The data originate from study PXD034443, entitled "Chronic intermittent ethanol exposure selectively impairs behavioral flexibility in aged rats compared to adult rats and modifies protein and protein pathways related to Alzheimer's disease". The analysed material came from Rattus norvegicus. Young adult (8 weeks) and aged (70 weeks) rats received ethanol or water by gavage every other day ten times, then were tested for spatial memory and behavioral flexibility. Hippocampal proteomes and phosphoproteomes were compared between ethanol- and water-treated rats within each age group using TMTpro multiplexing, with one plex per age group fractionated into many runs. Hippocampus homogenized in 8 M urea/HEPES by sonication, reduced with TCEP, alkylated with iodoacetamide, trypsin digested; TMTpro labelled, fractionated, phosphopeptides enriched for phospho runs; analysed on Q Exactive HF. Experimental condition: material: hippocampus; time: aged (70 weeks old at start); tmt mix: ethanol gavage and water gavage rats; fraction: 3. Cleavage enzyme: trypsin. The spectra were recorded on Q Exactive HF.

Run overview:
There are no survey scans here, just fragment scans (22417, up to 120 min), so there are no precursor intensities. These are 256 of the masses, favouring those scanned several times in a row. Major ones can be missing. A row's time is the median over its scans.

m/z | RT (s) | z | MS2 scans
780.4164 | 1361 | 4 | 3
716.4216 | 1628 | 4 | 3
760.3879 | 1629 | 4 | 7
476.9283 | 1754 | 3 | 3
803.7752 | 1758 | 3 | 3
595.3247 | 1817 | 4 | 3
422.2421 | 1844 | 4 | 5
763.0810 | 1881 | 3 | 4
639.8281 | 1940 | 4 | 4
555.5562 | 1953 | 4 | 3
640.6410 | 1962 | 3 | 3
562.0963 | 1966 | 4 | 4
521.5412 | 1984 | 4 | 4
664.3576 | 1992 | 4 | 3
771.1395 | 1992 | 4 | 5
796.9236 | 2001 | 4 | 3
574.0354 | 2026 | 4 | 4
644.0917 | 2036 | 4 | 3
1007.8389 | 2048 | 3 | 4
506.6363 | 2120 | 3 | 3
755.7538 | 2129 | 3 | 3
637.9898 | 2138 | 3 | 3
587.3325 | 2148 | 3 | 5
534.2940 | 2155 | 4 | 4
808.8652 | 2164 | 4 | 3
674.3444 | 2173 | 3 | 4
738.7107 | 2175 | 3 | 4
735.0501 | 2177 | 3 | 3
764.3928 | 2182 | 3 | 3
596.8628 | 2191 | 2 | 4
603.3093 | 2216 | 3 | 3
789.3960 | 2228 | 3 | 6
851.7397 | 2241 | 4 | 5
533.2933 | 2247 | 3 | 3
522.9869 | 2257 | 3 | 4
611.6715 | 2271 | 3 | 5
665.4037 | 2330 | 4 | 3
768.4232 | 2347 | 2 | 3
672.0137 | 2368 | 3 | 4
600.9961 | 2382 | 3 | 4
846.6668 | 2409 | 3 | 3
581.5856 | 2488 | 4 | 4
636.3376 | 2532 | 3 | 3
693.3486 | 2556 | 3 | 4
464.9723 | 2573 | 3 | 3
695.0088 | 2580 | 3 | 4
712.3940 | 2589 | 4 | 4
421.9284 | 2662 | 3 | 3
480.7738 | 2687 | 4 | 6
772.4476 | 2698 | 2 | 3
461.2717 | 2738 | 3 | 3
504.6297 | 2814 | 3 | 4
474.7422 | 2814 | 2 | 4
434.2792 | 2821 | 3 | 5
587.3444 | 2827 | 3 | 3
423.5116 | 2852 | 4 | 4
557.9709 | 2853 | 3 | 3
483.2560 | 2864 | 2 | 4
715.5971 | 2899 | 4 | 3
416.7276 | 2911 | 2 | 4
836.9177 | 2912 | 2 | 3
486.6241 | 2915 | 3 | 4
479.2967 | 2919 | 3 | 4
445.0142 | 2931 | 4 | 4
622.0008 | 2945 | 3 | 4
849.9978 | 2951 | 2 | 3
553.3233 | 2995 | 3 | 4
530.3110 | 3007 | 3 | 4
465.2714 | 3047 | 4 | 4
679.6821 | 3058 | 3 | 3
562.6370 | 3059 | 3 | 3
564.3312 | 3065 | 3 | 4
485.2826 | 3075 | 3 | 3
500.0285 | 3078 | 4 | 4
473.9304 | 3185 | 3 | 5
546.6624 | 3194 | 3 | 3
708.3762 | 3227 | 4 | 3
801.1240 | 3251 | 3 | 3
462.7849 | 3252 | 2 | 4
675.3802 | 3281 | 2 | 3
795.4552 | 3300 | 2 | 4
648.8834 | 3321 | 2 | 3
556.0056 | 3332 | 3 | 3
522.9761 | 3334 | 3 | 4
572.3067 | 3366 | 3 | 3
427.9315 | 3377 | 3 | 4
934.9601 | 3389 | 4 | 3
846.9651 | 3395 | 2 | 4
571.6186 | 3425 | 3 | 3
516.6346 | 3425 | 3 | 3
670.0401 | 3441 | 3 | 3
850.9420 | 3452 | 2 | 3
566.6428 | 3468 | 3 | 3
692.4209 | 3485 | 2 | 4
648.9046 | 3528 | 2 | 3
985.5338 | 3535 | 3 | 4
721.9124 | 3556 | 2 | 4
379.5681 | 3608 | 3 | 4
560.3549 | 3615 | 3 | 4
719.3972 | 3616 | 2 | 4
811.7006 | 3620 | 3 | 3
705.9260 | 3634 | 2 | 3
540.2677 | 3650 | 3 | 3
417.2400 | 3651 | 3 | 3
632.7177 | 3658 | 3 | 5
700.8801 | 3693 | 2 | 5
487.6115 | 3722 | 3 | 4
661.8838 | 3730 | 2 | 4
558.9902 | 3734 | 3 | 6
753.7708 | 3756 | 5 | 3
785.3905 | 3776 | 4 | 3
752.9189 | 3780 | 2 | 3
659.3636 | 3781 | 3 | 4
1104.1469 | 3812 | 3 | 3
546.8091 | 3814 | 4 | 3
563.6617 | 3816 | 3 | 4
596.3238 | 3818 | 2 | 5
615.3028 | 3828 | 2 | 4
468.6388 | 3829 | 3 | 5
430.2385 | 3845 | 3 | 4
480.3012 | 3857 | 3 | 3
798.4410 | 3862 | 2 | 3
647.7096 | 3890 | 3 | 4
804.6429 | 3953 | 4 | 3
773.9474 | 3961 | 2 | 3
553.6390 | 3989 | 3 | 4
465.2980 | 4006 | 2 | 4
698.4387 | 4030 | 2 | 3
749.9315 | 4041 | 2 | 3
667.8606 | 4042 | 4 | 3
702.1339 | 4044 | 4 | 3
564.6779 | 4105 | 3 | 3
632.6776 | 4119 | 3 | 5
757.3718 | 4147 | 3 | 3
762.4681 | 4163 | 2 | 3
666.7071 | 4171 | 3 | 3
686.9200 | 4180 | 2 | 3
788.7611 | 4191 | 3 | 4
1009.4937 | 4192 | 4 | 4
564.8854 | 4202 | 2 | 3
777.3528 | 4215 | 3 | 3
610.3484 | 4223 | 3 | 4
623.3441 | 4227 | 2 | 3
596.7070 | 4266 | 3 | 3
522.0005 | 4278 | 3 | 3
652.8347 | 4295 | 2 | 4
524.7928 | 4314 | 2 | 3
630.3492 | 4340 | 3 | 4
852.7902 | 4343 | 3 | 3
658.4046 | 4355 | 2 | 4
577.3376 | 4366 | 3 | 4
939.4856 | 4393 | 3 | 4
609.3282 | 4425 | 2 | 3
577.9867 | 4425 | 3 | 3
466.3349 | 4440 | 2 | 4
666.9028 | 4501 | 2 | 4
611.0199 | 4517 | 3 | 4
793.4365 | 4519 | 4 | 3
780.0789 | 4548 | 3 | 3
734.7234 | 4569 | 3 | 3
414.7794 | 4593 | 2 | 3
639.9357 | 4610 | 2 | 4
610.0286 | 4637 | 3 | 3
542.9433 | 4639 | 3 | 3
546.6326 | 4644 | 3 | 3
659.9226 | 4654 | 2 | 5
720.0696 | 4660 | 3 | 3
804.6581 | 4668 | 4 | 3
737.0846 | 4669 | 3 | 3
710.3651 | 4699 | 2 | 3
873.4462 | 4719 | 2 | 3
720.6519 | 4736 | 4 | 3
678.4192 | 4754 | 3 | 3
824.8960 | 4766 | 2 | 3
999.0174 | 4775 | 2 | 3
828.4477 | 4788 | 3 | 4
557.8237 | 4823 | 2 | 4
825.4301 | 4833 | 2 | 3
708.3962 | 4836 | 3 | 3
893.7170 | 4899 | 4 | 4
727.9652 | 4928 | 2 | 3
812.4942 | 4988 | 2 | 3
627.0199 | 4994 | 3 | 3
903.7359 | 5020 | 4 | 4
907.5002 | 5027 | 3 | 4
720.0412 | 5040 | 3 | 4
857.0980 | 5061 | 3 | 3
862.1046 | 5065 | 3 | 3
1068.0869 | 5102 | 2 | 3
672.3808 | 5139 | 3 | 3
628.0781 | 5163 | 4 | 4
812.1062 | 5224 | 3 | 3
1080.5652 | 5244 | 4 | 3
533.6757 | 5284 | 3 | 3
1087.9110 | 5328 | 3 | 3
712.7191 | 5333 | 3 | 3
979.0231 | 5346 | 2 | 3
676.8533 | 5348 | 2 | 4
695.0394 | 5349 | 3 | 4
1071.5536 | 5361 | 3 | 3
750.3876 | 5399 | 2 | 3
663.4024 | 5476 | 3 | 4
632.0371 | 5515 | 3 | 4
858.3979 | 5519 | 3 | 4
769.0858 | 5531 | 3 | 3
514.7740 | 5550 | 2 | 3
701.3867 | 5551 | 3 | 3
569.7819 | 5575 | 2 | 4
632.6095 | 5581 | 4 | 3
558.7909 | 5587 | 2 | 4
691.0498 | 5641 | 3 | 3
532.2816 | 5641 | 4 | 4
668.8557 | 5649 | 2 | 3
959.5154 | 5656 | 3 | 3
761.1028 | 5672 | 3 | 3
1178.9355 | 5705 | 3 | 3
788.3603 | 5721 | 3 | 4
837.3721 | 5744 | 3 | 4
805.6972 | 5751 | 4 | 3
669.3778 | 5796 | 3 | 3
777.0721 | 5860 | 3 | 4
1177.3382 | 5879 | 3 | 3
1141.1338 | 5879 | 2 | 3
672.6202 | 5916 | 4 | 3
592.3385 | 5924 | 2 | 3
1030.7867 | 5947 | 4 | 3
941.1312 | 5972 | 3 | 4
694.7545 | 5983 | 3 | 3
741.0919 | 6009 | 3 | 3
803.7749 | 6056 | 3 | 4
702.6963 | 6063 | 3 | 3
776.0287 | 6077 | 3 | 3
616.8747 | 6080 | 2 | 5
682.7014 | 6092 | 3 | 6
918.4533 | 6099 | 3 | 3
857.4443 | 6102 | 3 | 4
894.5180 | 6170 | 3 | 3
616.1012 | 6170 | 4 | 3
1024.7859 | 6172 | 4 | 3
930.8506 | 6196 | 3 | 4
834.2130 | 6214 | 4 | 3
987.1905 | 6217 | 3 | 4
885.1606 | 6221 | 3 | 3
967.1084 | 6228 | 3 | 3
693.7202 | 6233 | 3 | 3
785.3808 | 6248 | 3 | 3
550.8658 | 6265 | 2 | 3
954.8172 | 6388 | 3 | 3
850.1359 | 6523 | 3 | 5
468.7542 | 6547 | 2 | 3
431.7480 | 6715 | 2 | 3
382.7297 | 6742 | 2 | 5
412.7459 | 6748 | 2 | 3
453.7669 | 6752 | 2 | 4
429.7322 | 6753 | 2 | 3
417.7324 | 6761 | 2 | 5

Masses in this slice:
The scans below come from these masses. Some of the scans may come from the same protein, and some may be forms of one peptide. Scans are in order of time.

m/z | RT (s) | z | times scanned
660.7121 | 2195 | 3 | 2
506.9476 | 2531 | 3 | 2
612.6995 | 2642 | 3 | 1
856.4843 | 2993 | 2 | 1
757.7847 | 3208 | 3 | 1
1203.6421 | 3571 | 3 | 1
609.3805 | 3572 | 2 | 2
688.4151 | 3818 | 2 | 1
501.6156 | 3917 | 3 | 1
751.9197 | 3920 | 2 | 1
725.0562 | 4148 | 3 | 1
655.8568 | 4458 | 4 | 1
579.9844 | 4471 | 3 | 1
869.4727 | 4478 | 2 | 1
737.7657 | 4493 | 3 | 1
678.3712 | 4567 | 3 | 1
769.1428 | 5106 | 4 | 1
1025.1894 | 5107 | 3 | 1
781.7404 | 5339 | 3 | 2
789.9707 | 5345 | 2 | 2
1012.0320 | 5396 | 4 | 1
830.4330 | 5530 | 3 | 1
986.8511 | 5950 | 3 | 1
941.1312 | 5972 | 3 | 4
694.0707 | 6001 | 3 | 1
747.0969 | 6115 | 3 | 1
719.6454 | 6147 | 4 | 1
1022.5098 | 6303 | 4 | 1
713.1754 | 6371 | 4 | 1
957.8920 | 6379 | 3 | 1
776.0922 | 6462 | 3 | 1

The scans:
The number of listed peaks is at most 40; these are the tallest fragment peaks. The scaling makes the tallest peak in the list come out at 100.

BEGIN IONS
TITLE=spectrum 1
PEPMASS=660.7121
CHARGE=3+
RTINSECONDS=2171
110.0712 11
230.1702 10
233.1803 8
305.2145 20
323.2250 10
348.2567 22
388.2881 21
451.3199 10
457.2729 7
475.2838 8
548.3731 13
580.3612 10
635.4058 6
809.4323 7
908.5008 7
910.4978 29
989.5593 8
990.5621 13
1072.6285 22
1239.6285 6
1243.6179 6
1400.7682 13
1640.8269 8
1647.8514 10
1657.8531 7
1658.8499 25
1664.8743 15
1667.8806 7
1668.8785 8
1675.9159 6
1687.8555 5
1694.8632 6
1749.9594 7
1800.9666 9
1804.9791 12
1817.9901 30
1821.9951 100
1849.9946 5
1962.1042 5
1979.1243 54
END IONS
Assignment: none found

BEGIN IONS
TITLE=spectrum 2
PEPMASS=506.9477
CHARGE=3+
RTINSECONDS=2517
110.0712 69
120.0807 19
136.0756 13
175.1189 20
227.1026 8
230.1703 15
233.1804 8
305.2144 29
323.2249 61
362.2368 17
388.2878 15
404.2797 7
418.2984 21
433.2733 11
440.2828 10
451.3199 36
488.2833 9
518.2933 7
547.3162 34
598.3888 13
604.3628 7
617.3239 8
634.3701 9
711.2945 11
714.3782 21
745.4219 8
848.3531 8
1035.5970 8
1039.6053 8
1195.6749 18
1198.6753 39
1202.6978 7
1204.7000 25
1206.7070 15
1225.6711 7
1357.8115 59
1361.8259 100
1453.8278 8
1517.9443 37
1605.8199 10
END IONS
Assignment: (tmtpro)-VEAM(ox)LHTLER
Certainty: 0.60
Close rivals: nothing close
From: Metabotropic glutamate receptor 5 (Grm5, P31424), if the peptide is right
Fragment ions:
110.0712  immonium H
175.1189  y1
305.2144  cleaved tag
404.2797  b1
518.2933  y4
604.3628  b3

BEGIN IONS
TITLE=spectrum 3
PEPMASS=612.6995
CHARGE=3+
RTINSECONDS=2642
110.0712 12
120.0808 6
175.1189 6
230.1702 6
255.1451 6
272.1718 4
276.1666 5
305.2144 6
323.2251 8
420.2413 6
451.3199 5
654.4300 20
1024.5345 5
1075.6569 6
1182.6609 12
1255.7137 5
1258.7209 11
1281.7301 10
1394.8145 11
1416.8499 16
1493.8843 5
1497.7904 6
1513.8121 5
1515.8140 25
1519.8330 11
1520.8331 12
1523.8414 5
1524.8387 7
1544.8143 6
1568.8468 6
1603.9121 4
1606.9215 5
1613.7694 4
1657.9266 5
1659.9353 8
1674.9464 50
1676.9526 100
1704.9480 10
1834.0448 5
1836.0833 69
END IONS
Assignment: (tmtpro)-DGTK(tmtpro)GDVLVAPR
Certainty: 0.99
Close rivals: nothing close
From: Mitochondrial tRNA-specific 2-thiouridylase 1 (Trmu, B1WC37)
Fragment ions:
175.1189  y1
255.1451  y2-NH3
272.1718  y2
305.2144  cleaved tag
420.2413  b1
654.4300  y6
1182.6609  b6
1281.7301  b7
1394.8145  b8
1416.8499  y11
1493.8843  b9
1836.0833  p

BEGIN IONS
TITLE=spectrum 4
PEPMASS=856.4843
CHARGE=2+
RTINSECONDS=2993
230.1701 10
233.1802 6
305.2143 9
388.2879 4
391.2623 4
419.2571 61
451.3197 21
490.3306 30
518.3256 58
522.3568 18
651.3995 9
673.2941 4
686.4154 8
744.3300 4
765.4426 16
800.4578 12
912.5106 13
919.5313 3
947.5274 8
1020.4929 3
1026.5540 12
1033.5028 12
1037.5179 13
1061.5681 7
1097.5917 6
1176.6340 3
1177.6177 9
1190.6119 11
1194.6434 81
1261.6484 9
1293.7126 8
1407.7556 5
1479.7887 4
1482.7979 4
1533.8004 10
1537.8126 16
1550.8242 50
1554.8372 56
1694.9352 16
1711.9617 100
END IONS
Assignment: (tmtpro)-NVPANFNEAK(tmtpro)
Certainty: 0.99
Close rivals: nothing close
From: Metabotropic glutamate receptor 5 (Grm5, P31424) (or a close relative)
Fragment ions:
305.2143  cleaved tag
391.2623  a1
419.2571  b1
451.3197  y1
490.3306  a2
518.3256  b2
522.3568  y2
651.3995  y3
673.2941  internal PANFNE
686.4154  b4
765.4426  y4
800.4578  b5
912.5106  y5
919.5313  a6
947.5274  b6
1026.5540  y6
1061.5681  b7
1097.5917  y7
1176.6340  y8-H2O
1177.6177  y8-NH3
1190.6119  b8
1194.6434  y8
1261.6484  b9
1293.7126  y9
1711.9617  p

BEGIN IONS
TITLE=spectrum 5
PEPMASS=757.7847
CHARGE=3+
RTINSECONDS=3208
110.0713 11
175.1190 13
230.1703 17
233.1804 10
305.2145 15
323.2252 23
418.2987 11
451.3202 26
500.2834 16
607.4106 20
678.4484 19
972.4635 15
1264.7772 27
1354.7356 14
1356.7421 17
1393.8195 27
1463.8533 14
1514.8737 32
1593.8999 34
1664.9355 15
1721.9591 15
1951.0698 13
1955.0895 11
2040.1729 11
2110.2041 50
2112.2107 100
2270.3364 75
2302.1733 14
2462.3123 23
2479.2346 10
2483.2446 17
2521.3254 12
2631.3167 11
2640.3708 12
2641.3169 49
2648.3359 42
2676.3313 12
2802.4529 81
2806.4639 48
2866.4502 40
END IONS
Assignment: (tmtpro)-IK(tmtpro)VAEDEAEAGVK(tmtpro)
Certainty: 0.99
Close rivals: nothing close
From: Amino acid transporter heavy chain SLC3A2 (Slc3a2, Q794F9)
Fragment ions:
305.2145  cleaved tag
418.2987  b1
451.3202  y1
607.4106  y3
678.4484  y4
1264.7772  b6
1393.8195  b7
1593.8999  b9
1664.9355  b10
1721.9591  b11

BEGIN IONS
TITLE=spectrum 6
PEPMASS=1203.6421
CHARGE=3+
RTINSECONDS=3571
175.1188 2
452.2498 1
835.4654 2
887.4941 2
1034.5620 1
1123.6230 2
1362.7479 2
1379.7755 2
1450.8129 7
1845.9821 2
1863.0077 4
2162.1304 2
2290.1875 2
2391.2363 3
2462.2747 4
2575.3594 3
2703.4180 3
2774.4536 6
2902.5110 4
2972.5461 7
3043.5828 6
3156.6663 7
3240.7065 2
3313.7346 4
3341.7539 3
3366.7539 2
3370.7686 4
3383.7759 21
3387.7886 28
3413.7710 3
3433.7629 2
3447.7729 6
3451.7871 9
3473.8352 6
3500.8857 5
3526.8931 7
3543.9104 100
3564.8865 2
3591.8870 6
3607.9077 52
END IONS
Assignment: (tmtpro)-M(ox)LAAQAQLATQGGGQPSVEAPAAPRPTATQLTR
Certainty: 0.90
Close rivals: nothing close
From: Mitochondrial glutamate carrier 1 (Slc25a22, A0A0G2K5L2)
Fragment ions:
175.1188  y1
452.2498  b1
835.4654  b5
887.4941  y8
1034.5620  b7
1123.6230  y10-NH3
1362.7479  y13-NH3
1379.7755  y13
1450.8129  y14
1845.9821  y18-NH3
1863.0077  y18
2162.1304  y22
2290.1875  y23
2391.2363  y24
2462.2747  y25
2575.3594  y26
2703.4180  y27
2774.4536  y28
2902.5110  y29
3156.6663  b30-CH4SO

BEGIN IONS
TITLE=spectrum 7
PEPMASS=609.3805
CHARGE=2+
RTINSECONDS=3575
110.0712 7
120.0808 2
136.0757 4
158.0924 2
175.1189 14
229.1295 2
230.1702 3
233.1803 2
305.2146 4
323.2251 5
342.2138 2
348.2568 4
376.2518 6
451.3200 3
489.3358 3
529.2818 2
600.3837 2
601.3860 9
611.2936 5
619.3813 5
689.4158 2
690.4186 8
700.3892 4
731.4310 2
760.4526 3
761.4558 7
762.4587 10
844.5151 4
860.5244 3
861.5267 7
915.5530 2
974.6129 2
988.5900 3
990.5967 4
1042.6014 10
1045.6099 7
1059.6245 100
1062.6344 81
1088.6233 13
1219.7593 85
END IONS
Assignment: (tmtpro)-AIEAAVLAR
Certainty: 0.90
Close rivals: nothing close
From: Delta-1-pyrroline-5-carboxylate dehydrogenase, mitochondrial (Aldh4a1, P0C2X9)
Fragment ions:
158.0924  y1-NH3
175.1189  y1
229.1295  y2-NH3
305.2146  cleaved tag
342.2138  y3-NH3
348.2568  a1
376.2518  b1
489.3358  b2
600.3837  y6
689.4158  b4
760.4526  b5

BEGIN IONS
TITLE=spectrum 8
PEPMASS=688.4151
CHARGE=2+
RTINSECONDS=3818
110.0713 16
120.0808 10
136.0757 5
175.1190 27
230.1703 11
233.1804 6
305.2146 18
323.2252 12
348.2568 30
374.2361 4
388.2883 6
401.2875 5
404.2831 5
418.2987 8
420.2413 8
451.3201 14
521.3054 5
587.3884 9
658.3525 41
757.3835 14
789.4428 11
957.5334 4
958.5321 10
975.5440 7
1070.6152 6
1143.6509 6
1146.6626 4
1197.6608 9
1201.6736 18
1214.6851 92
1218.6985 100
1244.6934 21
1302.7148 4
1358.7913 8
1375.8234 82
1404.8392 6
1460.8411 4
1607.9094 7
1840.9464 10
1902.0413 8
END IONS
Assignment: (tmtpro)-IQNEVSILR
Certainty: 0.90
Close rivals: nothing close
From: Serine/threonine-protein kinase DCLK1 (Dclk1, A0A8I5ZWQ8)
Fragment ions:
175.1190  y1
305.2146  cleaved tag
401.2875  y3
418.2987  b1
587.3884  y5
789.4428  b4
957.5334  b6-H2O
958.5321  y8
975.5440  b6
1070.6152  b7-H2O
1375.8234  p

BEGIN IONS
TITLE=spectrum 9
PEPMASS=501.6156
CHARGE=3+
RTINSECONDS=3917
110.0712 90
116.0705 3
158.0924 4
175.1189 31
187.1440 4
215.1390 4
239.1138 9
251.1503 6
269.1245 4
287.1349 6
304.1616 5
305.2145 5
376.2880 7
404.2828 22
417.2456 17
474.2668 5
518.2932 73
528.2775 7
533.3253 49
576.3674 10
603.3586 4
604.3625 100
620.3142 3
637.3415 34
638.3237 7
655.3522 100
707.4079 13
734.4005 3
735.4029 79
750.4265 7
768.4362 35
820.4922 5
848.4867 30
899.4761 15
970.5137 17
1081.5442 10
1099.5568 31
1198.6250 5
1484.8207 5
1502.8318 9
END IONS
Assignment: (tmtpro)-VEAMLHTLER
Certainty: 0.99
Close rivals: nothing close
From: Metabotropic glutamate receptor 5 (Grm5, P31424)
Fragment ions:
110.0712  immonium H
158.0924  y1-NH3
175.1189  y1
187.1440  internal TL-CO
215.1390  internal TL
239.1138  internal HT
251.1503  internal LH
287.1349  y2-NH3
304.1616  y2
305.2145  cleaved tag
376.2880  a1
404.2828  b1
417.2456  y3
518.2932  y4
533.3253  b2
576.3674  a3
604.3625  b3
637.3415  y5-H2O
638.3237  y5-NH3
655.3522  y5
707.4079  a4
735.4029  b4
750.4265  y6-H2O
768.4362  y6
820.4922  a5
848.4867  b5
899.4761  y7
970.5137  y8
1081.5442  y9-H2O
1099.5568  y9
1502.8318  p

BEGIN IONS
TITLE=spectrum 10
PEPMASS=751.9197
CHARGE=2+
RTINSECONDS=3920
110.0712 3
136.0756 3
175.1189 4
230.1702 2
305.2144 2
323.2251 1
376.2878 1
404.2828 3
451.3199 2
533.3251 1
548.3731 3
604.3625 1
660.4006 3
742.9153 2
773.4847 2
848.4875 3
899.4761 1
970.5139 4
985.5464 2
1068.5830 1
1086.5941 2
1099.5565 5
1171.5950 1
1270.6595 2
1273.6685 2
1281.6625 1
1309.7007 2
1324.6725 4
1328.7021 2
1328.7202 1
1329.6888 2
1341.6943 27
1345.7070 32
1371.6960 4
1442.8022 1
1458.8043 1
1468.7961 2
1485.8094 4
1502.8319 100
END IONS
The same neutral mass as scan 9, at another charge and at about the same time. Recurring here: scan 9's b1, b2, b3, b5, y1, y7, y8 and y9.
Assignment: (tmtpro)-VEAMLHTLER
Certainty: 0.90
Close rivals: nothing close
From: Metabotropic glutamate receptor 5 (Grm5, P31424)
Fragment ions:
110.0712  immonium H
175.1189  y1
305.2144  cleaved tag
376.2878  a1
404.2828  b1
533.3251  b2
604.3625  b3
742.9153  p-H2O²⁺
848.4875  b5
899.4761  y7
970.5139  y8
985.5464  b6
1068.5830  b7-H2O
1086.5941  b7
1099.5565  y9
1328.7202  b9
1502.8319  p

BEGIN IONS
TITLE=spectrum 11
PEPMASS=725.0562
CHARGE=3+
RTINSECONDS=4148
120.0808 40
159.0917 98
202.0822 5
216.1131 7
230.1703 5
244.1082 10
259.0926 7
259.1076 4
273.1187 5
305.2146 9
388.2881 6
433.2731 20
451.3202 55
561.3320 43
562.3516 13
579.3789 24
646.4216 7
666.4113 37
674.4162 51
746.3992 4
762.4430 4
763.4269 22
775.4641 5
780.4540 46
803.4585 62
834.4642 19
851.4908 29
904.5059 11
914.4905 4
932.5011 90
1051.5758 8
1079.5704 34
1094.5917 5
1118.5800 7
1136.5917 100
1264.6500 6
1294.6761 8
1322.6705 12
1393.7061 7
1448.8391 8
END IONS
Assignment: (tmtpro)-QQLEEFGWANSQK(tmtpro)
Certainty: 0.99
Close rivals: nothing close
From: Dual specificity protein phosphatase 15 (Dusp15, B4F7B7)
Fragment ions:
120.0808  immonium F
159.0917  immonium W
202.0822  internal NS
216.1131  internal GW-CO
244.1082  internal GW
259.0926  internal EE
273.1187  internal ANS
305.2146  cleaved tag
433.2731  b1
451.3202  y1
561.3320  b2
562.3516  y2-NH3
579.3789  y2
646.4216  a3
666.4113  y3
674.4162  b3
762.4430  y4-H2O
763.4269  y4-NH3
775.4641  a4
780.4540  y4
803.4585  b4
834.4642  y5-NH3
851.4908  y5
904.5059  a5
914.4905  b5-H2O
932.5011  b5
1051.5758  a6
1079.5704  b6
1094.5917  y7
1118.5800  b7-H2O
1136.5917  b7
1294.6761  a8
1322.6705  b8
1393.7061  b9

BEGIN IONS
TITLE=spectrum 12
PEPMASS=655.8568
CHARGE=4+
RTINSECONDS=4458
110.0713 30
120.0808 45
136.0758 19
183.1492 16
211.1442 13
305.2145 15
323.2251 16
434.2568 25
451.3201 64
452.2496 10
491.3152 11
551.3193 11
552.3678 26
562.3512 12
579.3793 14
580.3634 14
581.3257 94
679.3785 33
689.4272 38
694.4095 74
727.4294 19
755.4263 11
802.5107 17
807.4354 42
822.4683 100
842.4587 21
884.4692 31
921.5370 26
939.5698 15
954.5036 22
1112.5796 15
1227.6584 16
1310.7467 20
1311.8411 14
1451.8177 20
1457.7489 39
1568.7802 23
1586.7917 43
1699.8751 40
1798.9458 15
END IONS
Assignment: (tmtpro)-EFLQVLETEC(cam)QHLHTK(tmtpro)
Certainty: 0.99
Close rivals: nothing close
From: Pre-mRNA-processing factor 40 homolog B (Prpf40b, A6KCE7)
Fragment ions:
110.0713  immonium H
120.0808  immonium F
305.2145  cleaved tag
434.2568  b1
451.3201  y1
552.3678  y2
581.3257  b2
689.4272  y3
694.4095  b3
802.5107  y4
822.4683  b4
921.5370  b5
939.5698  y5
1227.6584  y7
1457.7489  y9
1568.7802  y10-H2O
1586.7917  y10
1699.8751  y11
1798.9458  y12

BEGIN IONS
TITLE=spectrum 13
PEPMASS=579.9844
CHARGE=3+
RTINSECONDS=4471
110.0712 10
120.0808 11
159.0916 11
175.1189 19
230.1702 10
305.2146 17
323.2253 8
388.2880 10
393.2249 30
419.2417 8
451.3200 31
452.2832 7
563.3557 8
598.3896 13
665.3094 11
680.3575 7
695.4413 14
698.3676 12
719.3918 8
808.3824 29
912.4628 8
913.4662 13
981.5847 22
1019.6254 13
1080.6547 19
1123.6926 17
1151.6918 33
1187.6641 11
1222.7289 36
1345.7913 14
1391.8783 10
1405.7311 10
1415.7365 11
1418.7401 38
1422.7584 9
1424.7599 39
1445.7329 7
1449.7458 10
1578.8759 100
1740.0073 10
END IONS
Assignment: (tmtpro)-EYTVDMPFK(tmtpro)
Certainty: 0.90
Close rivals: nothing close
From: Serpin family B member 9 (Serpinb9, A0A8I6A0T8)
Fragment ions:
120.0808  immonium F
305.2146  cleaved tag
451.3200  y1
598.3896  y2
680.3575  b3-H2O
695.4413  y3
698.3676  b3
912.4628  b5

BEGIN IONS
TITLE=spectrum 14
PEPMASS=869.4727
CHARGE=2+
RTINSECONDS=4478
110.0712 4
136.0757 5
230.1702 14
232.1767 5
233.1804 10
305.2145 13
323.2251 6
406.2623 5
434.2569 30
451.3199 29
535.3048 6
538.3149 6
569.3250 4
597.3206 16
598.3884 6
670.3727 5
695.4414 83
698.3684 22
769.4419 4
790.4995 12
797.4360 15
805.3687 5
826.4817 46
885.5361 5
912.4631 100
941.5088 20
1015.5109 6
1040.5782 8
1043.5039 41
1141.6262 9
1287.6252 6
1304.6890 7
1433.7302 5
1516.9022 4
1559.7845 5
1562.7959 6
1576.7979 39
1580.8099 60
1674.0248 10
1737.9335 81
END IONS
Same neutral mass as scan 13, at another charge and at about the same time. Shared peaks include that scan's b3, b5, y1, y2 and y3.
Assignment: (tmtpro)-EYTVDMPFK(tmtpro)
Certainty: 0.99
Close rivals: nothing close
From: Serpin family B member 9 (Serpinb9, A0A8I6A0T8)
Fragment ions:
136.0757  immonium Y
305.2145  cleaved tag
406.2623  a1
434.2569  b1
451.3199  y1
569.3250  a2
597.3206  b2
598.3884  y2
670.3727  a3
695.4414  y3
698.3684  b3
769.4419  a4
797.4360  b4
826.4817  y4
912.4631  b5
941.5088  y5
1015.5109  a6
1040.5782  y6
1043.5039  b6
1141.6262  y7
1287.6252  b8
1304.6890  y8
1737.9335  p

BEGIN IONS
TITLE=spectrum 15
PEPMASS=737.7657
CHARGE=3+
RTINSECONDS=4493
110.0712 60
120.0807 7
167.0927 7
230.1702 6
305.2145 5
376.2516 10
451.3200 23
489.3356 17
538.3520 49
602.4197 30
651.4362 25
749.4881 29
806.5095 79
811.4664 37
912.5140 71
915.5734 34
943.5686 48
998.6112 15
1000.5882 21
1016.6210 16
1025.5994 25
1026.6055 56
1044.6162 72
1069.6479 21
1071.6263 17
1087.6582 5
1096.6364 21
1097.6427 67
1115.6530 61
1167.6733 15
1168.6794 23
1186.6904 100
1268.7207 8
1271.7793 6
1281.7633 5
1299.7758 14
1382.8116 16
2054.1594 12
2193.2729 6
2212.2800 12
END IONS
Assignment: (tmtpro)-ALLFGHTAAITC(cam)LSK(tmtpro)
Certainty: 0.99
Close rivals: nothing close
From: WD repeat-containing protein 7 (Wdr7, Q9ERH3)
Fragment ions:
110.0712  immonium H
120.0807  immonium F
305.2145  cleaved tag
376.2516  b1
451.3200  y1
489.3356  b2
538.3520  y2
602.4197  b3
651.4362  y3
749.4881  b4
806.5095  b5
811.4664  y4
912.5140  y5
915.5734  a6
943.5686  b6
1016.6210  a7
1025.5994  y6
1026.6055  b7-H2O
1044.6162  b7
1087.6582  a8
1096.6364  y7
1097.6427  b8-H2O
1115.6530  b8
1167.6733  y8
1168.6794  b9-H2O
1186.6904  b9
1268.7207  y9
1271.7793  a10
1281.7633  b10-H2O
1299.7758  b10
1382.8116  b11-H2O

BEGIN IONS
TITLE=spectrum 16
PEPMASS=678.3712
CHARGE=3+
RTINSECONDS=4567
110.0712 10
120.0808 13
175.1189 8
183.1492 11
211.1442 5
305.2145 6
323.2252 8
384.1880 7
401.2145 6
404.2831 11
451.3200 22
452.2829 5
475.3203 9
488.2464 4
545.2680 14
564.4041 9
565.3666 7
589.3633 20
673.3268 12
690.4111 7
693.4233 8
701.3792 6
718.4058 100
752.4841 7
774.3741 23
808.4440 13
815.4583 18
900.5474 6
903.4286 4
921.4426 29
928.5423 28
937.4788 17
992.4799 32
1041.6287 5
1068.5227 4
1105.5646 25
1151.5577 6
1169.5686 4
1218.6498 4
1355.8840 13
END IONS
Assignment: (tmtpro)-VANEPILAFTQGSPER
Certainty: 0.99
Close rivals: nothing close
From: Delta-1-pyrroline-5-carboxylate dehydrogenase, mitochondrial (Aldh4a1, P0C2X9)
Fragment ions:
120.0808  immonium F
175.1189  y1
183.1492  internal PI-CO
211.1442  internal PI
305.2145  cleaved tag
384.1880  y3-NH3
401.2145  y3
404.2831  b1
475.3203  b2
488.2464  y4
545.2680  y5
589.3633  b3
673.3268  y6
690.4111  a4
701.3792  b4-NH3
718.4058  b4
774.3741  y7
815.4583  b5
900.5474  a6
903.4286  y8-H2O
921.4426  y8
928.5423  b6
992.4799  y9
1041.6287  b7
1105.5646  y10
1218.6498  y11
Likely interfering peptide: (tmtpro)-SISTDEMTLSTLK(tmtpro) [z=3] - y1 451.3200, y2 564.4041, y4 752.4841, b6 937.4788, b7 1068.5227, b8 1169.5686

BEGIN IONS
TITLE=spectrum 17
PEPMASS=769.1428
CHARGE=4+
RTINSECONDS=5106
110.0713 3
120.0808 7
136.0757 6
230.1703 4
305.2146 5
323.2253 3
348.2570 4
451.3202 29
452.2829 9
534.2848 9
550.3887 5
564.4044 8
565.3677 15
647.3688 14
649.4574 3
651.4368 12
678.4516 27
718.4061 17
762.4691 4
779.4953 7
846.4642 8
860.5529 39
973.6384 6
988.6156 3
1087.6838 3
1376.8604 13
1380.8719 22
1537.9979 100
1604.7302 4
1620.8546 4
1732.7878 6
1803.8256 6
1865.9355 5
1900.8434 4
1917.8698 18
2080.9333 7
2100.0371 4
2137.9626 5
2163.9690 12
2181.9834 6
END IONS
Assignment: (tmtpro)-DNLAQQSFNMEQANYTIQSLK(tmtpro) with a sodium ion in place of a proton (+21.982 Da) (unlocalised)
Certainty: 0.90
Close rivals: nothing close
From: Charged multivesicular body protein 5 (Chmp5, Q4QQV8)
Fragment ions:
120.0808  immonium F
136.0757  immonium Y
305.2146  cleaved tag
451.3202  y1
534.2848  b2
564.4044  y2
647.3688  b3
651.4368  y3
718.4061  b4
762.4691  y4-NH3
779.4953  y4
846.4642  b5
1604.7302  b11
1620.8546  y11
1732.7878  b12
1803.8256  b13
1865.9355  y13
1900.8434  b14-NH3
1917.8698  b14
2080.9333  b15
2100.0371  y15
2163.9690  b16-H2O
2181.9834  b16

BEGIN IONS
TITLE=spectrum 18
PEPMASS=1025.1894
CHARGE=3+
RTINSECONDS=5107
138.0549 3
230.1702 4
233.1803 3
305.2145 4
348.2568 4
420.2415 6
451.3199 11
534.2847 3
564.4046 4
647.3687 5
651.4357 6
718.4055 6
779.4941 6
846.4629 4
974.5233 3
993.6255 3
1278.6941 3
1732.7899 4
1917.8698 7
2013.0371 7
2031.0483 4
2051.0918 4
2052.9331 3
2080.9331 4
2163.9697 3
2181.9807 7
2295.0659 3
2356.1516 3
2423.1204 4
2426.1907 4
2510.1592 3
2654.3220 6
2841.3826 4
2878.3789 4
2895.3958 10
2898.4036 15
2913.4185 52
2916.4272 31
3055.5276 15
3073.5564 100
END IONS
The same neutral mass as scan 17, in a different charge state and at about the same time. Shared peaks include that scan's b12, b14, b15, b16, y1, y2, y3 and y4.
Assignment: (tmtpro)-DNLAQQSFNMEQANYTIQSLK(tmtpro) with a sodium ion in place of a proton (+21.982 Da); the site is not settled
Certainty: 0.90
Close rivals: nothing close
From: Charged multivesicular body protein 5 (Chmp5, Q4QQV8)
Fragment ions:
305.2145  cleaved tag
420.2415  b1
451.3199  y1
534.2847  b2
564.4046  y2
647.3687  b3
651.4357  y3
718.4055  b4
779.4941  y4
846.4629  b5
974.5233  b6
993.6255  y6
1732.7899  b12
1917.8698  b14
2052.9331  a15
2080.9331  b15
2163.9697  b16-H2O
2181.9807  b16
2295.0659  b17
2356.1516  y17
2423.1204  b18
2510.1592  b19
2654.3220  y20
3073.5564  p

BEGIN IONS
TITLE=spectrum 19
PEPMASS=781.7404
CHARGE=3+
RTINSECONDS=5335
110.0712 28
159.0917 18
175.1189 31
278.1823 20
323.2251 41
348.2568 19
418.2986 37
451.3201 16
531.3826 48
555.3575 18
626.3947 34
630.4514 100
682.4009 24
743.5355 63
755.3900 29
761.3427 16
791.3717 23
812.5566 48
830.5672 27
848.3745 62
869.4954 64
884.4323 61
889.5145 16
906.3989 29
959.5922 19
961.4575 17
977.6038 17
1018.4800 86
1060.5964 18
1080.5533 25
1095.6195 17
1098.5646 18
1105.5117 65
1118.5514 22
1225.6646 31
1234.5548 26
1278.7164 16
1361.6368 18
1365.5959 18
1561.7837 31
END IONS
Assignment: (tmtpro)-LHAWGLNEVLDEVC(cam)LDR
Certainty: 0.99
Close rivals: nothing close
From: WD repeat-containing protein 7 (Wdr7, Q9ERH3)
Fragment ions:
110.0712  immonium H
159.0917  immonium W
175.1189  y1
278.1823  b2²⁺
418.2986  b1
555.3575  b2
626.3947  b3
791.3717  y6
869.4954  b5
906.3989  y7
1118.5514  y9
1225.6646  b8
1361.6368  y11
Likely interfering peptide: (tmtpro)-LIVISM(ox)MESGLSEEEAQR [z=3] - b2 531.3826, b3 630.4514, b4 743.5355, y6 761.3427, b5 830.5672, y7 848.3745, y8 961.4575, b6 977.6038, y9 1018.4800, y10 1105.5117, y11 1234.5548, y12 1365.5959

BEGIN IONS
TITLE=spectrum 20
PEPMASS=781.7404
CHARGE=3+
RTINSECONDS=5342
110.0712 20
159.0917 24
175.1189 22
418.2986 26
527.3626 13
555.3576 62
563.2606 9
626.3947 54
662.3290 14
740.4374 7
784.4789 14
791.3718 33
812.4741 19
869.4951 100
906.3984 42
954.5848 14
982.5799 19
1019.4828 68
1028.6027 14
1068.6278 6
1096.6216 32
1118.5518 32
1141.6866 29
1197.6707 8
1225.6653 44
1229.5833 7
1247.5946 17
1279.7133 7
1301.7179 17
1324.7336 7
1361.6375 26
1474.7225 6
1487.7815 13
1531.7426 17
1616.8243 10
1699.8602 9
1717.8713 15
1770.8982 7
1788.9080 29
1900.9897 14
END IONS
The same precursor as scan 19 and at about the same time. The peaks in common include that scan's b3, b5, b8, y1, y6, y7, y9 and y11.
Assignment: (tmtpro)-LHAWGLNEVLDEVC(cam)LDR
Certainty: 0.99
Close rivals: nothing close
From: WD repeat-containing protein 7 (Wdr7, Q9ERH3)
Fragment ions:
110.0712  immonium H
159.0917  immonium W
175.1189  y1
418.2986  b1
527.3626  a2
555.3576  b2
563.2606  y4
626.3947  b3
662.3290  y5
784.4789  a4
791.3718  y6
812.4741  b4
869.4951  b5
906.3984  y7
954.5848  a6
982.5799  b6
1019.4828  y8
1068.6278  a7
1096.6216  b7
1118.5518  y9
1197.6707  a8
1225.6653  b8
1229.5833  y10-H2O
1247.5946  y10
1324.7336  b9
1361.6375  y11
1474.7225  y12
1531.7426  y13

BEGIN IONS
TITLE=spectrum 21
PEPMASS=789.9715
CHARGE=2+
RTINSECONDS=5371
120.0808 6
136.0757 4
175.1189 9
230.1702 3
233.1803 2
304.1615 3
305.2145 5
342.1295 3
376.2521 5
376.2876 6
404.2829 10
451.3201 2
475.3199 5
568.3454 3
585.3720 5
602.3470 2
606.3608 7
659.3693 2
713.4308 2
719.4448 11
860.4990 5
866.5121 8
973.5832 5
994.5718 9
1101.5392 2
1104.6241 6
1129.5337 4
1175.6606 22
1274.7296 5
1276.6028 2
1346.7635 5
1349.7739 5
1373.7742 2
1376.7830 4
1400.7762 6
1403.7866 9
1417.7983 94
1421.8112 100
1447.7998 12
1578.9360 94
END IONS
Assignment: (tmtpro)-VAMLFQPTVLR
Certainty: 0.99
Close rivals: nothing close
From: Immunoglobulin-like domain containing receptor 2 (Ildr2, D3ZGJ1)
Fragment ions:
120.0808  immonium F
175.1189  y1
305.2145  cleaved tag
376.2876  a1
404.2829  b1
475.3199  b2
568.3454  y5-NH3
585.3720  y5
606.3608  b3
713.4308  y6
719.4448  b4
860.4990  y7
866.5121  b5
973.5832  y8
994.5718  b6
1104.6241  y9
1175.6606  y10
1578.9360  p

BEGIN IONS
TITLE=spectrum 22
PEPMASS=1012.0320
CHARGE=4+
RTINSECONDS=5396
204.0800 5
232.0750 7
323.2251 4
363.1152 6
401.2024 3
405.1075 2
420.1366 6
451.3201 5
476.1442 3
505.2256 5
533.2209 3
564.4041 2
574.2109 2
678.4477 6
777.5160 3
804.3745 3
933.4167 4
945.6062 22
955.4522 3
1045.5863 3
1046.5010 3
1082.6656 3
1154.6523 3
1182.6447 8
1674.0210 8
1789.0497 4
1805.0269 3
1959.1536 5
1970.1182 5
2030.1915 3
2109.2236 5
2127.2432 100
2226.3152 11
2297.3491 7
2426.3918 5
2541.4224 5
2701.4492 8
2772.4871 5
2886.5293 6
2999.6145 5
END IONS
Assignment: (tmtpro)-C(cam)AMGITAVEILNAC(cam)DEAVPAAVDSLSHPAVNLK(tmtpro)
Certainty: 0.60
Close rivals: nothing close
From: WD repeat-containing protein 7 (Wdr7, Q9ERH3), if the peptide is right
Fragment ions:
451.3201  y1
564.4041  y2
678.4477  y3
777.5160  y4
945.6062  y6
1082.6656  y7
1805.0269  y15-H2O

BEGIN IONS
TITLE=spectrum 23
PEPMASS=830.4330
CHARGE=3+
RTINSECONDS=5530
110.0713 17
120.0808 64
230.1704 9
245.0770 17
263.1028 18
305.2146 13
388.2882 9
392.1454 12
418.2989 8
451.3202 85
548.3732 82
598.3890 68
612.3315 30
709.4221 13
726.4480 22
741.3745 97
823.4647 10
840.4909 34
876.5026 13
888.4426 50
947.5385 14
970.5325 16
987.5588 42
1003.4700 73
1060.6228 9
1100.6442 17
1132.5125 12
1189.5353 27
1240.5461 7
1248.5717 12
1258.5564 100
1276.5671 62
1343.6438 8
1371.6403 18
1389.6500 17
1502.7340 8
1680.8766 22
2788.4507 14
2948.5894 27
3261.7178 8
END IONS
Assignment: (tmtpro)-SGYEFDEGSIIFNQFK(tmtpro)
Certainty: 0.99
Close rivals: nothing close
From: ATP synthase F(1) complex subunit gamma, mitochondrial (Atp5f1c, P35435)
Fragment ions:
120.0808  immonium F
245.0770  internal DE
263.1028  internal FD
305.2146  cleaved tag
392.1454  internal EFD
451.3202  y1
598.3890  y2
612.3315  b3
709.4221  y3-NH3
726.4480  y3
741.3745  b4
823.4647  y4-NH3
840.4909  y4
888.4426  b5
970.5325  y5-NH3
987.5588  y5
1003.4700  b6
1100.6442  y6
1132.5125  b7
1189.5353  b8
1248.5717  a9
1258.5564  b9-H2O
1276.5671  b9
1371.6403  b10-H2O
1389.6500  b10
1502.7340  b11

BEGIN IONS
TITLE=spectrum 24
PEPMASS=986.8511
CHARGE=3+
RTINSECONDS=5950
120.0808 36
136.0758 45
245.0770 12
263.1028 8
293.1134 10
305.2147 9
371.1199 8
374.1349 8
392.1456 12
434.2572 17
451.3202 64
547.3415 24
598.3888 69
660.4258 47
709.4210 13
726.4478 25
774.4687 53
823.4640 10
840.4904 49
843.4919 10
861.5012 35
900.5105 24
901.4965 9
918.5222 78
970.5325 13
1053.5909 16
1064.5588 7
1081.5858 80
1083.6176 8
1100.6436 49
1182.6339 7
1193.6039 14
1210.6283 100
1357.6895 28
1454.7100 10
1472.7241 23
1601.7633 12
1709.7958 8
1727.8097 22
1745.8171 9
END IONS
Compared with scan 23, this peptide measures about 469.25 Da heavier. Recurring here: scan 23's y1, y2, y3, y4 and y6. Moved by the same mass: that scan's b3 to 1081.5858 (b7 here), b4 to 1210.6283 (b8 here), b5 to 1357.6895 (b9 here), b6 to 1472.7241 (b10 here), b7 to 1601.7633 (b11 here).
Assignment: (tmtpro)-ELLNSGYEFDEGSIIFNQFK(tmtpro)
Certainty: 0.99
Close rivals: nothing close
From: ATP synthase F(1) complex subunit gamma, mitochondrial (Atp5f1c, P35435)
Fragment ions:
120.0808  immonium F
136.0758  immonium Y
245.0770  internal DE
263.1028  internal FD
293.1134  internal YE
305.2147  cleaved tag
374.1349  internal EFD-H2O
392.1456  internal EFD
434.2572  b1
451.3202  y1
547.3415  b2
598.3888  y2
660.4258  b3
709.4210  y3-NH3
726.4478  y3
774.4687  b4
823.4640  y4-NH3
840.4904  y4
843.4919  b5-H2O
861.5012  b5
900.5105  b6-H2O
901.4965  b6-NH3
918.5222  b6
970.5325  y5-NH3
1053.5909  a7
1064.5588  b7-NH3
1081.5858  b7
1083.6176  y6-NH3
1100.6436  y6
1182.6339  a8
1193.6039  b8-NH3
1210.6283  b8
1357.6895  b9
1454.7100  b10-H2O
1472.7241  b10
1601.7633  b11
1727.8097  b13-H2O
1745.8171  b13

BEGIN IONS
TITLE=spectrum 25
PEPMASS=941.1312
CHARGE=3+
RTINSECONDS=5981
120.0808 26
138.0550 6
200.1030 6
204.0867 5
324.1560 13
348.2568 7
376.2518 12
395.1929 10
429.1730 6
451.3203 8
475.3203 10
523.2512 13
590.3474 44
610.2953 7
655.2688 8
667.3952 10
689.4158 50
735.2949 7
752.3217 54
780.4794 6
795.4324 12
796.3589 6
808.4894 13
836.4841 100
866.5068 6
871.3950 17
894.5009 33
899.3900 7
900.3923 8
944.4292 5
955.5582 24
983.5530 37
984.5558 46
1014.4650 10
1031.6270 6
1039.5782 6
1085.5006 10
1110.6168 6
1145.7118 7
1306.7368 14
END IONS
Assignment: (tmtpro)-NFATGVPAVSMDELAAFADSYGQR
Certainty: 0.90
Close rivals: nothing close
From: Immunoglobulin-like domain containing receptor 2 (Ildr2, D3ZGJ1)
Fragment ions:
120.0808  immonium F
610.2953  y5
795.4324  b5
796.3589  y7
866.5068  a6
871.3950  y16-H2O²⁺
894.5009  b6
1014.4650  y9
1085.5006  y10

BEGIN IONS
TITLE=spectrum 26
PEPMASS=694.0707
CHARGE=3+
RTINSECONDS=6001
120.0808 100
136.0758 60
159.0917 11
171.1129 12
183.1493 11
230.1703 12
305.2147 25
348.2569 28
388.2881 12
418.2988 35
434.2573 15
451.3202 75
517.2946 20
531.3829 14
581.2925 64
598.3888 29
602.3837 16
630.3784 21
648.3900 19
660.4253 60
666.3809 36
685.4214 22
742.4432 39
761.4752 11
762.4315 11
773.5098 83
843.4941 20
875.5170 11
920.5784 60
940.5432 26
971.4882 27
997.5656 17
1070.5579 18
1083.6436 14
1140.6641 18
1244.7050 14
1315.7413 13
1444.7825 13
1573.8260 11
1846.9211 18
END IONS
Assignment: (tmtpro)-ILELFYGPTGSFK(tmtpro)
Certainty: 0.99
Close rivals: nothing close
From: Threonine synthase-like 1 (Thnsl1, E9PTK4)
Fragment ions:
120.0808  immonium F
136.0758  immonium Y
305.2147  cleaved tag
418.2988  b1
451.3202  y1
531.3829  b2
598.3888  y2
660.4253  b3
685.4214  y3
742.4432  y4
773.5098  b4
843.4941  y5
920.5784  b5
940.5432  y6
997.5656  y7
1083.6436  b6
1140.6641  b7

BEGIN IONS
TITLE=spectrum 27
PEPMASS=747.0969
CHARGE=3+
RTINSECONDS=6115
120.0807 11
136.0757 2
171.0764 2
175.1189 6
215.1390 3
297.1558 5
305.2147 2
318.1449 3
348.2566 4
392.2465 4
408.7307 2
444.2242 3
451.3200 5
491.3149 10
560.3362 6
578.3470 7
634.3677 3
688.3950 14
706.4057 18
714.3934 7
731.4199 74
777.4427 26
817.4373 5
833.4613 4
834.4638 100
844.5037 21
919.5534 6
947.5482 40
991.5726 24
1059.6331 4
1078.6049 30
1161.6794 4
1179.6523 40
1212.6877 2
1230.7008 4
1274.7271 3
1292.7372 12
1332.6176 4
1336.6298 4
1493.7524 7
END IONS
Assignment: (tmtpro)-SVSQAGLLTSFIPAQFLR
Certainty: 0.99
Close rivals: nothing close
From: Amino acid transporter heavy chain SLC3A2 (Slc3a2, Q794F9)
Fragment ions:
120.0807  immonium F
175.1189  y1
215.1390  internal LT
297.1558  internal PAQ
305.2147  cleaved tag
392.2465  b1
444.2242  internal PAQF
491.3149  b2
560.3362  b3-H2O
578.3470  b3
634.3677  y5
688.3950  b4-H2O
706.4057  b4
714.3934  y6-NH3
731.4199  y6
777.4427  b5
817.4373  b6-NH3
834.4638  b6
844.5037  y7
919.5534  a7
947.5482  b7
991.5726  y8
1078.6049  y9
1161.6794  b9
1179.6523  y10
1230.7008  b10-H2O
1274.7271  y11-H2O
1292.7372  y11

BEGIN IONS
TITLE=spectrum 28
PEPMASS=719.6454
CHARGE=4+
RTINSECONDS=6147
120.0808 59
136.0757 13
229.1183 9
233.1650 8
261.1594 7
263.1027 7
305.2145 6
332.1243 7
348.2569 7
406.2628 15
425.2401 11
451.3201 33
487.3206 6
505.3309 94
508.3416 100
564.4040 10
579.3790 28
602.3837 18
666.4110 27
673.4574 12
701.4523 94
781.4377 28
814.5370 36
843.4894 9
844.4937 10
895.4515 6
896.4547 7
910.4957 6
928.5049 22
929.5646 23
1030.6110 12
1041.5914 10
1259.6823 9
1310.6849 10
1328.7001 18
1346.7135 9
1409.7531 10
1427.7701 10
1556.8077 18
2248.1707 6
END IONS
Assignment: (tmtpro)-TVPVLDTNDSVELFIFDSAGK(tmtpro)
Certainty: 0.99
Close rivals: nothing close
From: Intraflagellar transport 27 (Ift27, A0A8I5ZYK4)
Fragment ions:
120.0808  immonium F
229.1183  internal LD
233.1650  internal LF-CO
261.1594  internal LF
263.1027  internal FD
305.2145  cleaved tag
406.2628  b1
425.2401  internal PVLD
451.3201  y1
487.3206  b2-H2O
505.3309  b2
508.3416  y2
579.3790  y3
602.3837  b3
666.4110  y4
673.4574  a4
701.4523  b4
781.4377  y5
814.5370  b5
910.4957  y6-H2O
928.5049  y6
929.5646  b6
1030.6110  b7
1041.5914  y7
1259.6823  b9
1328.7001  b10-H2O
1346.7135  b10
1427.7701  b11-H2O
1556.8077  b12-H2O

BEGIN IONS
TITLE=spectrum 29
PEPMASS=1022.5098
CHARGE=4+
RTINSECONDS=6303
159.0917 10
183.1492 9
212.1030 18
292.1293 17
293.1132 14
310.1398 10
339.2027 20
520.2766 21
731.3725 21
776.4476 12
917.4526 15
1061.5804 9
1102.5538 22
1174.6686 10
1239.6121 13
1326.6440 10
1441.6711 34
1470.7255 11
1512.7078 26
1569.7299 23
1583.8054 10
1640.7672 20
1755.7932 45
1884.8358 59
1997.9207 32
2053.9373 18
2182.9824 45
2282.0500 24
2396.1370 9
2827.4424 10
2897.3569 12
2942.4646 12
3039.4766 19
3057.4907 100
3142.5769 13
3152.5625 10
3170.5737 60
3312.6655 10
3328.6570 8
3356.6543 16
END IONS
Assignment: no peptide assigned

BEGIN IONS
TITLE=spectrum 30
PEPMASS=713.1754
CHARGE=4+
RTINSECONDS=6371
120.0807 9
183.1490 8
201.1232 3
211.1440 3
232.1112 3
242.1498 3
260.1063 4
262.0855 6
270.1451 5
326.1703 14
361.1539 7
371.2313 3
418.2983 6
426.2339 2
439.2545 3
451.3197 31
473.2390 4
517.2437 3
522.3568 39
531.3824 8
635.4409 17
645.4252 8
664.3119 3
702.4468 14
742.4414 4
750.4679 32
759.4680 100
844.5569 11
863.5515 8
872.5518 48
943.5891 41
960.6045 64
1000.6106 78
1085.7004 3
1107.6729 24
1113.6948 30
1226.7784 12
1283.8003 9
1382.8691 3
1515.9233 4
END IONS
Assignment: (tmtpro)-LINGGIAGLIGVTC(cam)VFPIDLAK(tmtpro)
Certainty: 0.99
Close rivals: nothing close
From: Mitochondrial glutamate carrier 1 (Slc25a22, A0A0G2K5L2)
Fragment ions:
120.0807  immonium F
183.1490  internal PI-CO
201.1232  internal VT
211.1440  internal PI
232.1112  internal C(cam)V-CO
242.1498  internal GIA
260.1063  internal C(cam)V
262.0855  internal TC(cam)
326.1703  internal PID
361.1539  internal VTC(cam)
371.2313  internal IGVT
418.2983  b1
439.2545  internal PIDL
451.3197  y1
473.2390  internal FPID
522.3568  y2
531.3824  b2
635.4409  y3
645.4252  b3
702.4468  b4
742.4414  b5-NH3
750.4679  y4
759.4680  b5
844.5569  a6
863.5515  y5
872.5518  b6
943.5891  b7
960.6045  y6
1000.6106  b8
1085.7004  a9
1107.6729  y7
1113.6948  b9
1226.7784  b10
1283.8003  b11
1382.8691  b12

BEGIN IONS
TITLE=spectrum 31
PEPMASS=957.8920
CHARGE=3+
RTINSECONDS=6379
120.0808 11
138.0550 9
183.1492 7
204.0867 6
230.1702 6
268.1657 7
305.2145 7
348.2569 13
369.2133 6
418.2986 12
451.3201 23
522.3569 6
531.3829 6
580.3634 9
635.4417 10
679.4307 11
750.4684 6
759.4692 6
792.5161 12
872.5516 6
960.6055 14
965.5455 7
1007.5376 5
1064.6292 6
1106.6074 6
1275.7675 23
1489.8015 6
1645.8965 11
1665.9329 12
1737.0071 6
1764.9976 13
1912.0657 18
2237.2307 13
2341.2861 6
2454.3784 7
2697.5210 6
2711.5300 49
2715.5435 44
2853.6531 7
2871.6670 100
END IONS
Assignment: none found

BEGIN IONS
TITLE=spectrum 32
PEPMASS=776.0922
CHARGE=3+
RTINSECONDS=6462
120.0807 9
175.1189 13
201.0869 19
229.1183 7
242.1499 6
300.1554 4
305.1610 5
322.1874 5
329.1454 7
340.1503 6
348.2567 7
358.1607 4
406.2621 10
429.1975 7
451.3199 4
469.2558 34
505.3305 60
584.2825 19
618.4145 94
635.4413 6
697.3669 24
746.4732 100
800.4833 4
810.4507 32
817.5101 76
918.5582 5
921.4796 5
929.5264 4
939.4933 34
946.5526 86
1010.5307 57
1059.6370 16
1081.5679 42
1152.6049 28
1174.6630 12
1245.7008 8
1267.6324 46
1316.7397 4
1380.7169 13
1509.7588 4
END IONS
Assignment: (tmtpro)-TVIQAEIDAAAELIDFFR
Certainty: 0.99
Close rivals: nothing close
From: Delta-1-pyrroline-5-carboxylate dehydrogenase, mitochondrial (Aldh4a1, P0C2X9)
Fragment ions:
120.0807  immonium F
175.1189  y1
201.0869  internal AE
229.1183  internal ID
242.1499  internal IQ
300.1554  internal IDA
305.1610  y2-NH3
322.1874  y2
329.1454  internal QAE
340.1503  internal EID-H2O
358.1607  internal EID
406.2621  b1
429.1975  internal AEID
469.2558  y3
505.3305  b2
584.2825  y4
618.4145  b3
697.3669  y5
746.4732  b4
800.4833  b5-NH3
810.4507  y6
817.5101  b5
918.5582  a6
921.4796  y7-H2O
929.5264  b6-NH3
939.4933  y7
946.5526  b6
1010.5307  y8
1059.6370  b7
1081.5679  y9
1152.6049  y10
1174.6630  b8
1245.7008  b9
1267.6324  y11
1316.7397  b10
1380.7169  y12
1509.7588  y13

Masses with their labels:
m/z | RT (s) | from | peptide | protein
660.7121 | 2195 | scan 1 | unlabelled | -
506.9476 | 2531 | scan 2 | (tmtpro)-VEAM(ox)LHTLER (uncertain) | Grm5, if the peptide is right
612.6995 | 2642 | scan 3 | (tmtpro)-DGTK(tmtpro)GDVLVAPR | Trmu
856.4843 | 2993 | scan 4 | (tmtpro)-NVPANFNEAK(tmtpro) | Grm5 (or a close relative)
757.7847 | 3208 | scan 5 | (tmtpro)-IK(tmtpro)VAEDEAEAGVK(tmtpro) | Slc3a2
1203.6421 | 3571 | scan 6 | (tmtpro)-M(ox)LAAQAQLATQGGGQPSVEAPAAPRPTATQLTR | Slc25a22
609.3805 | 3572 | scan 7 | (tmtpro)-AIEAAVLAR | Aldh4a1
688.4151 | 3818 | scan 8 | (tmtpro)-IQNEVSILR | Dclk1
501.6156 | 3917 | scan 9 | (tmtpro)-VEAMLHTLER | Grm5
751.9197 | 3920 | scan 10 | (tmtpro)-VEAMLHTLER | Grm5
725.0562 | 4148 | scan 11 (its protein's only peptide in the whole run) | (tmtpro)-QQLEEFGWANSQK(tmtpro) | Dusp15 (rests on one peptide)
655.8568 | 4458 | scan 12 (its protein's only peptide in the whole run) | (tmtpro)-EFLQVLETEC(cam)QHLHTK(tmtpro) | Prpf40b (rests on one peptide)
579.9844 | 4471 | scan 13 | (tmtpro)-EYTVDMPFK(tmtpro) | Serpinb9
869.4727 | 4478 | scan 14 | (tmtpro)-EYTVDMPFK(tmtpro) | Serpinb9
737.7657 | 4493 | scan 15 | (tmtpro)-ALLFGHTAAITC(cam)LSK(tmtpro) | Wdr7
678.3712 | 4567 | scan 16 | (tmtpro)-VANEPILAFTQGSPER | Aldh4a1
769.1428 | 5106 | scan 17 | (tmtpro)-DNLAQQSFNMEQANYTIQSLK(tmtpro), carrying a sodium ion in place of a proton (+21.982 Da) at an undetermined site | Chmp5
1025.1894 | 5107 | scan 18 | (tmtpro)-DNLAQQSFNMEQANYTIQSLK(tmtpro) with a sodium ion in place of a proton (+21.982 Da) (unlocalised) | Chmp5
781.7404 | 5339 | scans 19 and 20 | (tmtpro)-LHAWGLNEVLDEVC(cam)LDR | Wdr7
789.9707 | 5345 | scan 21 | (tmtpro)-VAMLFQPTVLR | Ildr2
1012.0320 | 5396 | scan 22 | (tmtpro)-C(cam)AMGITAVEILNAC(cam)DEAVPAAVDSLSHPAVNLK(tmtpro) (uncertain) | Wdr7, if the peptide is right
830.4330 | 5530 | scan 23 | (tmtpro)-SGYEFDEGSIIFNQFK(tmtpro) | Atp5f1c
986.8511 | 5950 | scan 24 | (tmtpro)-ELLNSGYEFDEGSIIFNQFK(tmtpro) | Atp5f1c
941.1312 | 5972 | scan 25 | (tmtpro)-NFATGVPAVSMDELAAFADSYGQR | Ildr2
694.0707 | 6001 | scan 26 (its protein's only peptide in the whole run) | (tmtpro)-ILELFYGPTGSFK(tmtpro) | Thnsl1 (rests on one peptide)
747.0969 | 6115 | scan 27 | (tmtpro)-SVSQAGLLTSFIPAQFLR | Slc3a2
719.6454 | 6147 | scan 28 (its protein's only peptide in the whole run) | (tmtpro)-TVPVLDTNDSVELFIFDSAGK(tmtpro) | Ift27 (rests on one peptide)
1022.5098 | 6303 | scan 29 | unlabelled | -
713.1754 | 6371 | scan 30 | (tmtpro)-LINGGIAGLIGVTC(cam)VFPIDLAK(tmtpro) | Slc25a22
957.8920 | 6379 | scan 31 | unlabelled | -
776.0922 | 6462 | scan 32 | (tmtpro)-TVIQAEIDAAAELIDFFR | Aldh4a1

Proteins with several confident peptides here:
- Scans 4, 9 and 10: 2 peptides of Metabotropic glutamate receptor 5 (Grm5, P31424). These scans cover residues 69-78 and 762-771 of its 1203 residues. 1 of the peptides could also come from a close relative. Scan 2 may belong here too.
- Scans 5 and 27: 2 peptides of Amino acid transporter heavy chain SLC3A2 (Slc3a2, Q794F9). These scans cover residues 41-53 and 328-345 of its 527 residues.
- Scans 6 and 30: 2 peptides of Mitochondrial glutamate carrier 1 (Slc25a22, A0A0G2K5L2). These scans cover residues 12-33 and 143-175 of its 323 residues.
- Scans 7, 16 and 32: 3 peptides of Delta-1-pyrroline-5-carboxylate dehydrogenase, mitochondrial (Aldh4a1, P0C2X9). These scans cover residues 31-46, 104-112 and 153-170 of its 563 residues.
- Scans 15, 19 and 20: 2 peptides of WD repeat-containing protein 7 (Wdr7, Q9ERH3). These scans cover residues 58-72 and 807-823 of its 1488 residues. Scan 22 may belong here too.
- Scans 21 and 25: 2 peptides of Immunoglobulin-like domain containing receptor 2 (Ildr2, D3ZGJ1). These scans cover residues 46-56 and 431-454 of its 661 residues.
- Scans 23 and 24: 2 peptides of ATP synthase F(1) complex subunit gamma, mitochondrial (Atp5f1c, P35435). These scans cover residues 147-166 of its 273 residues.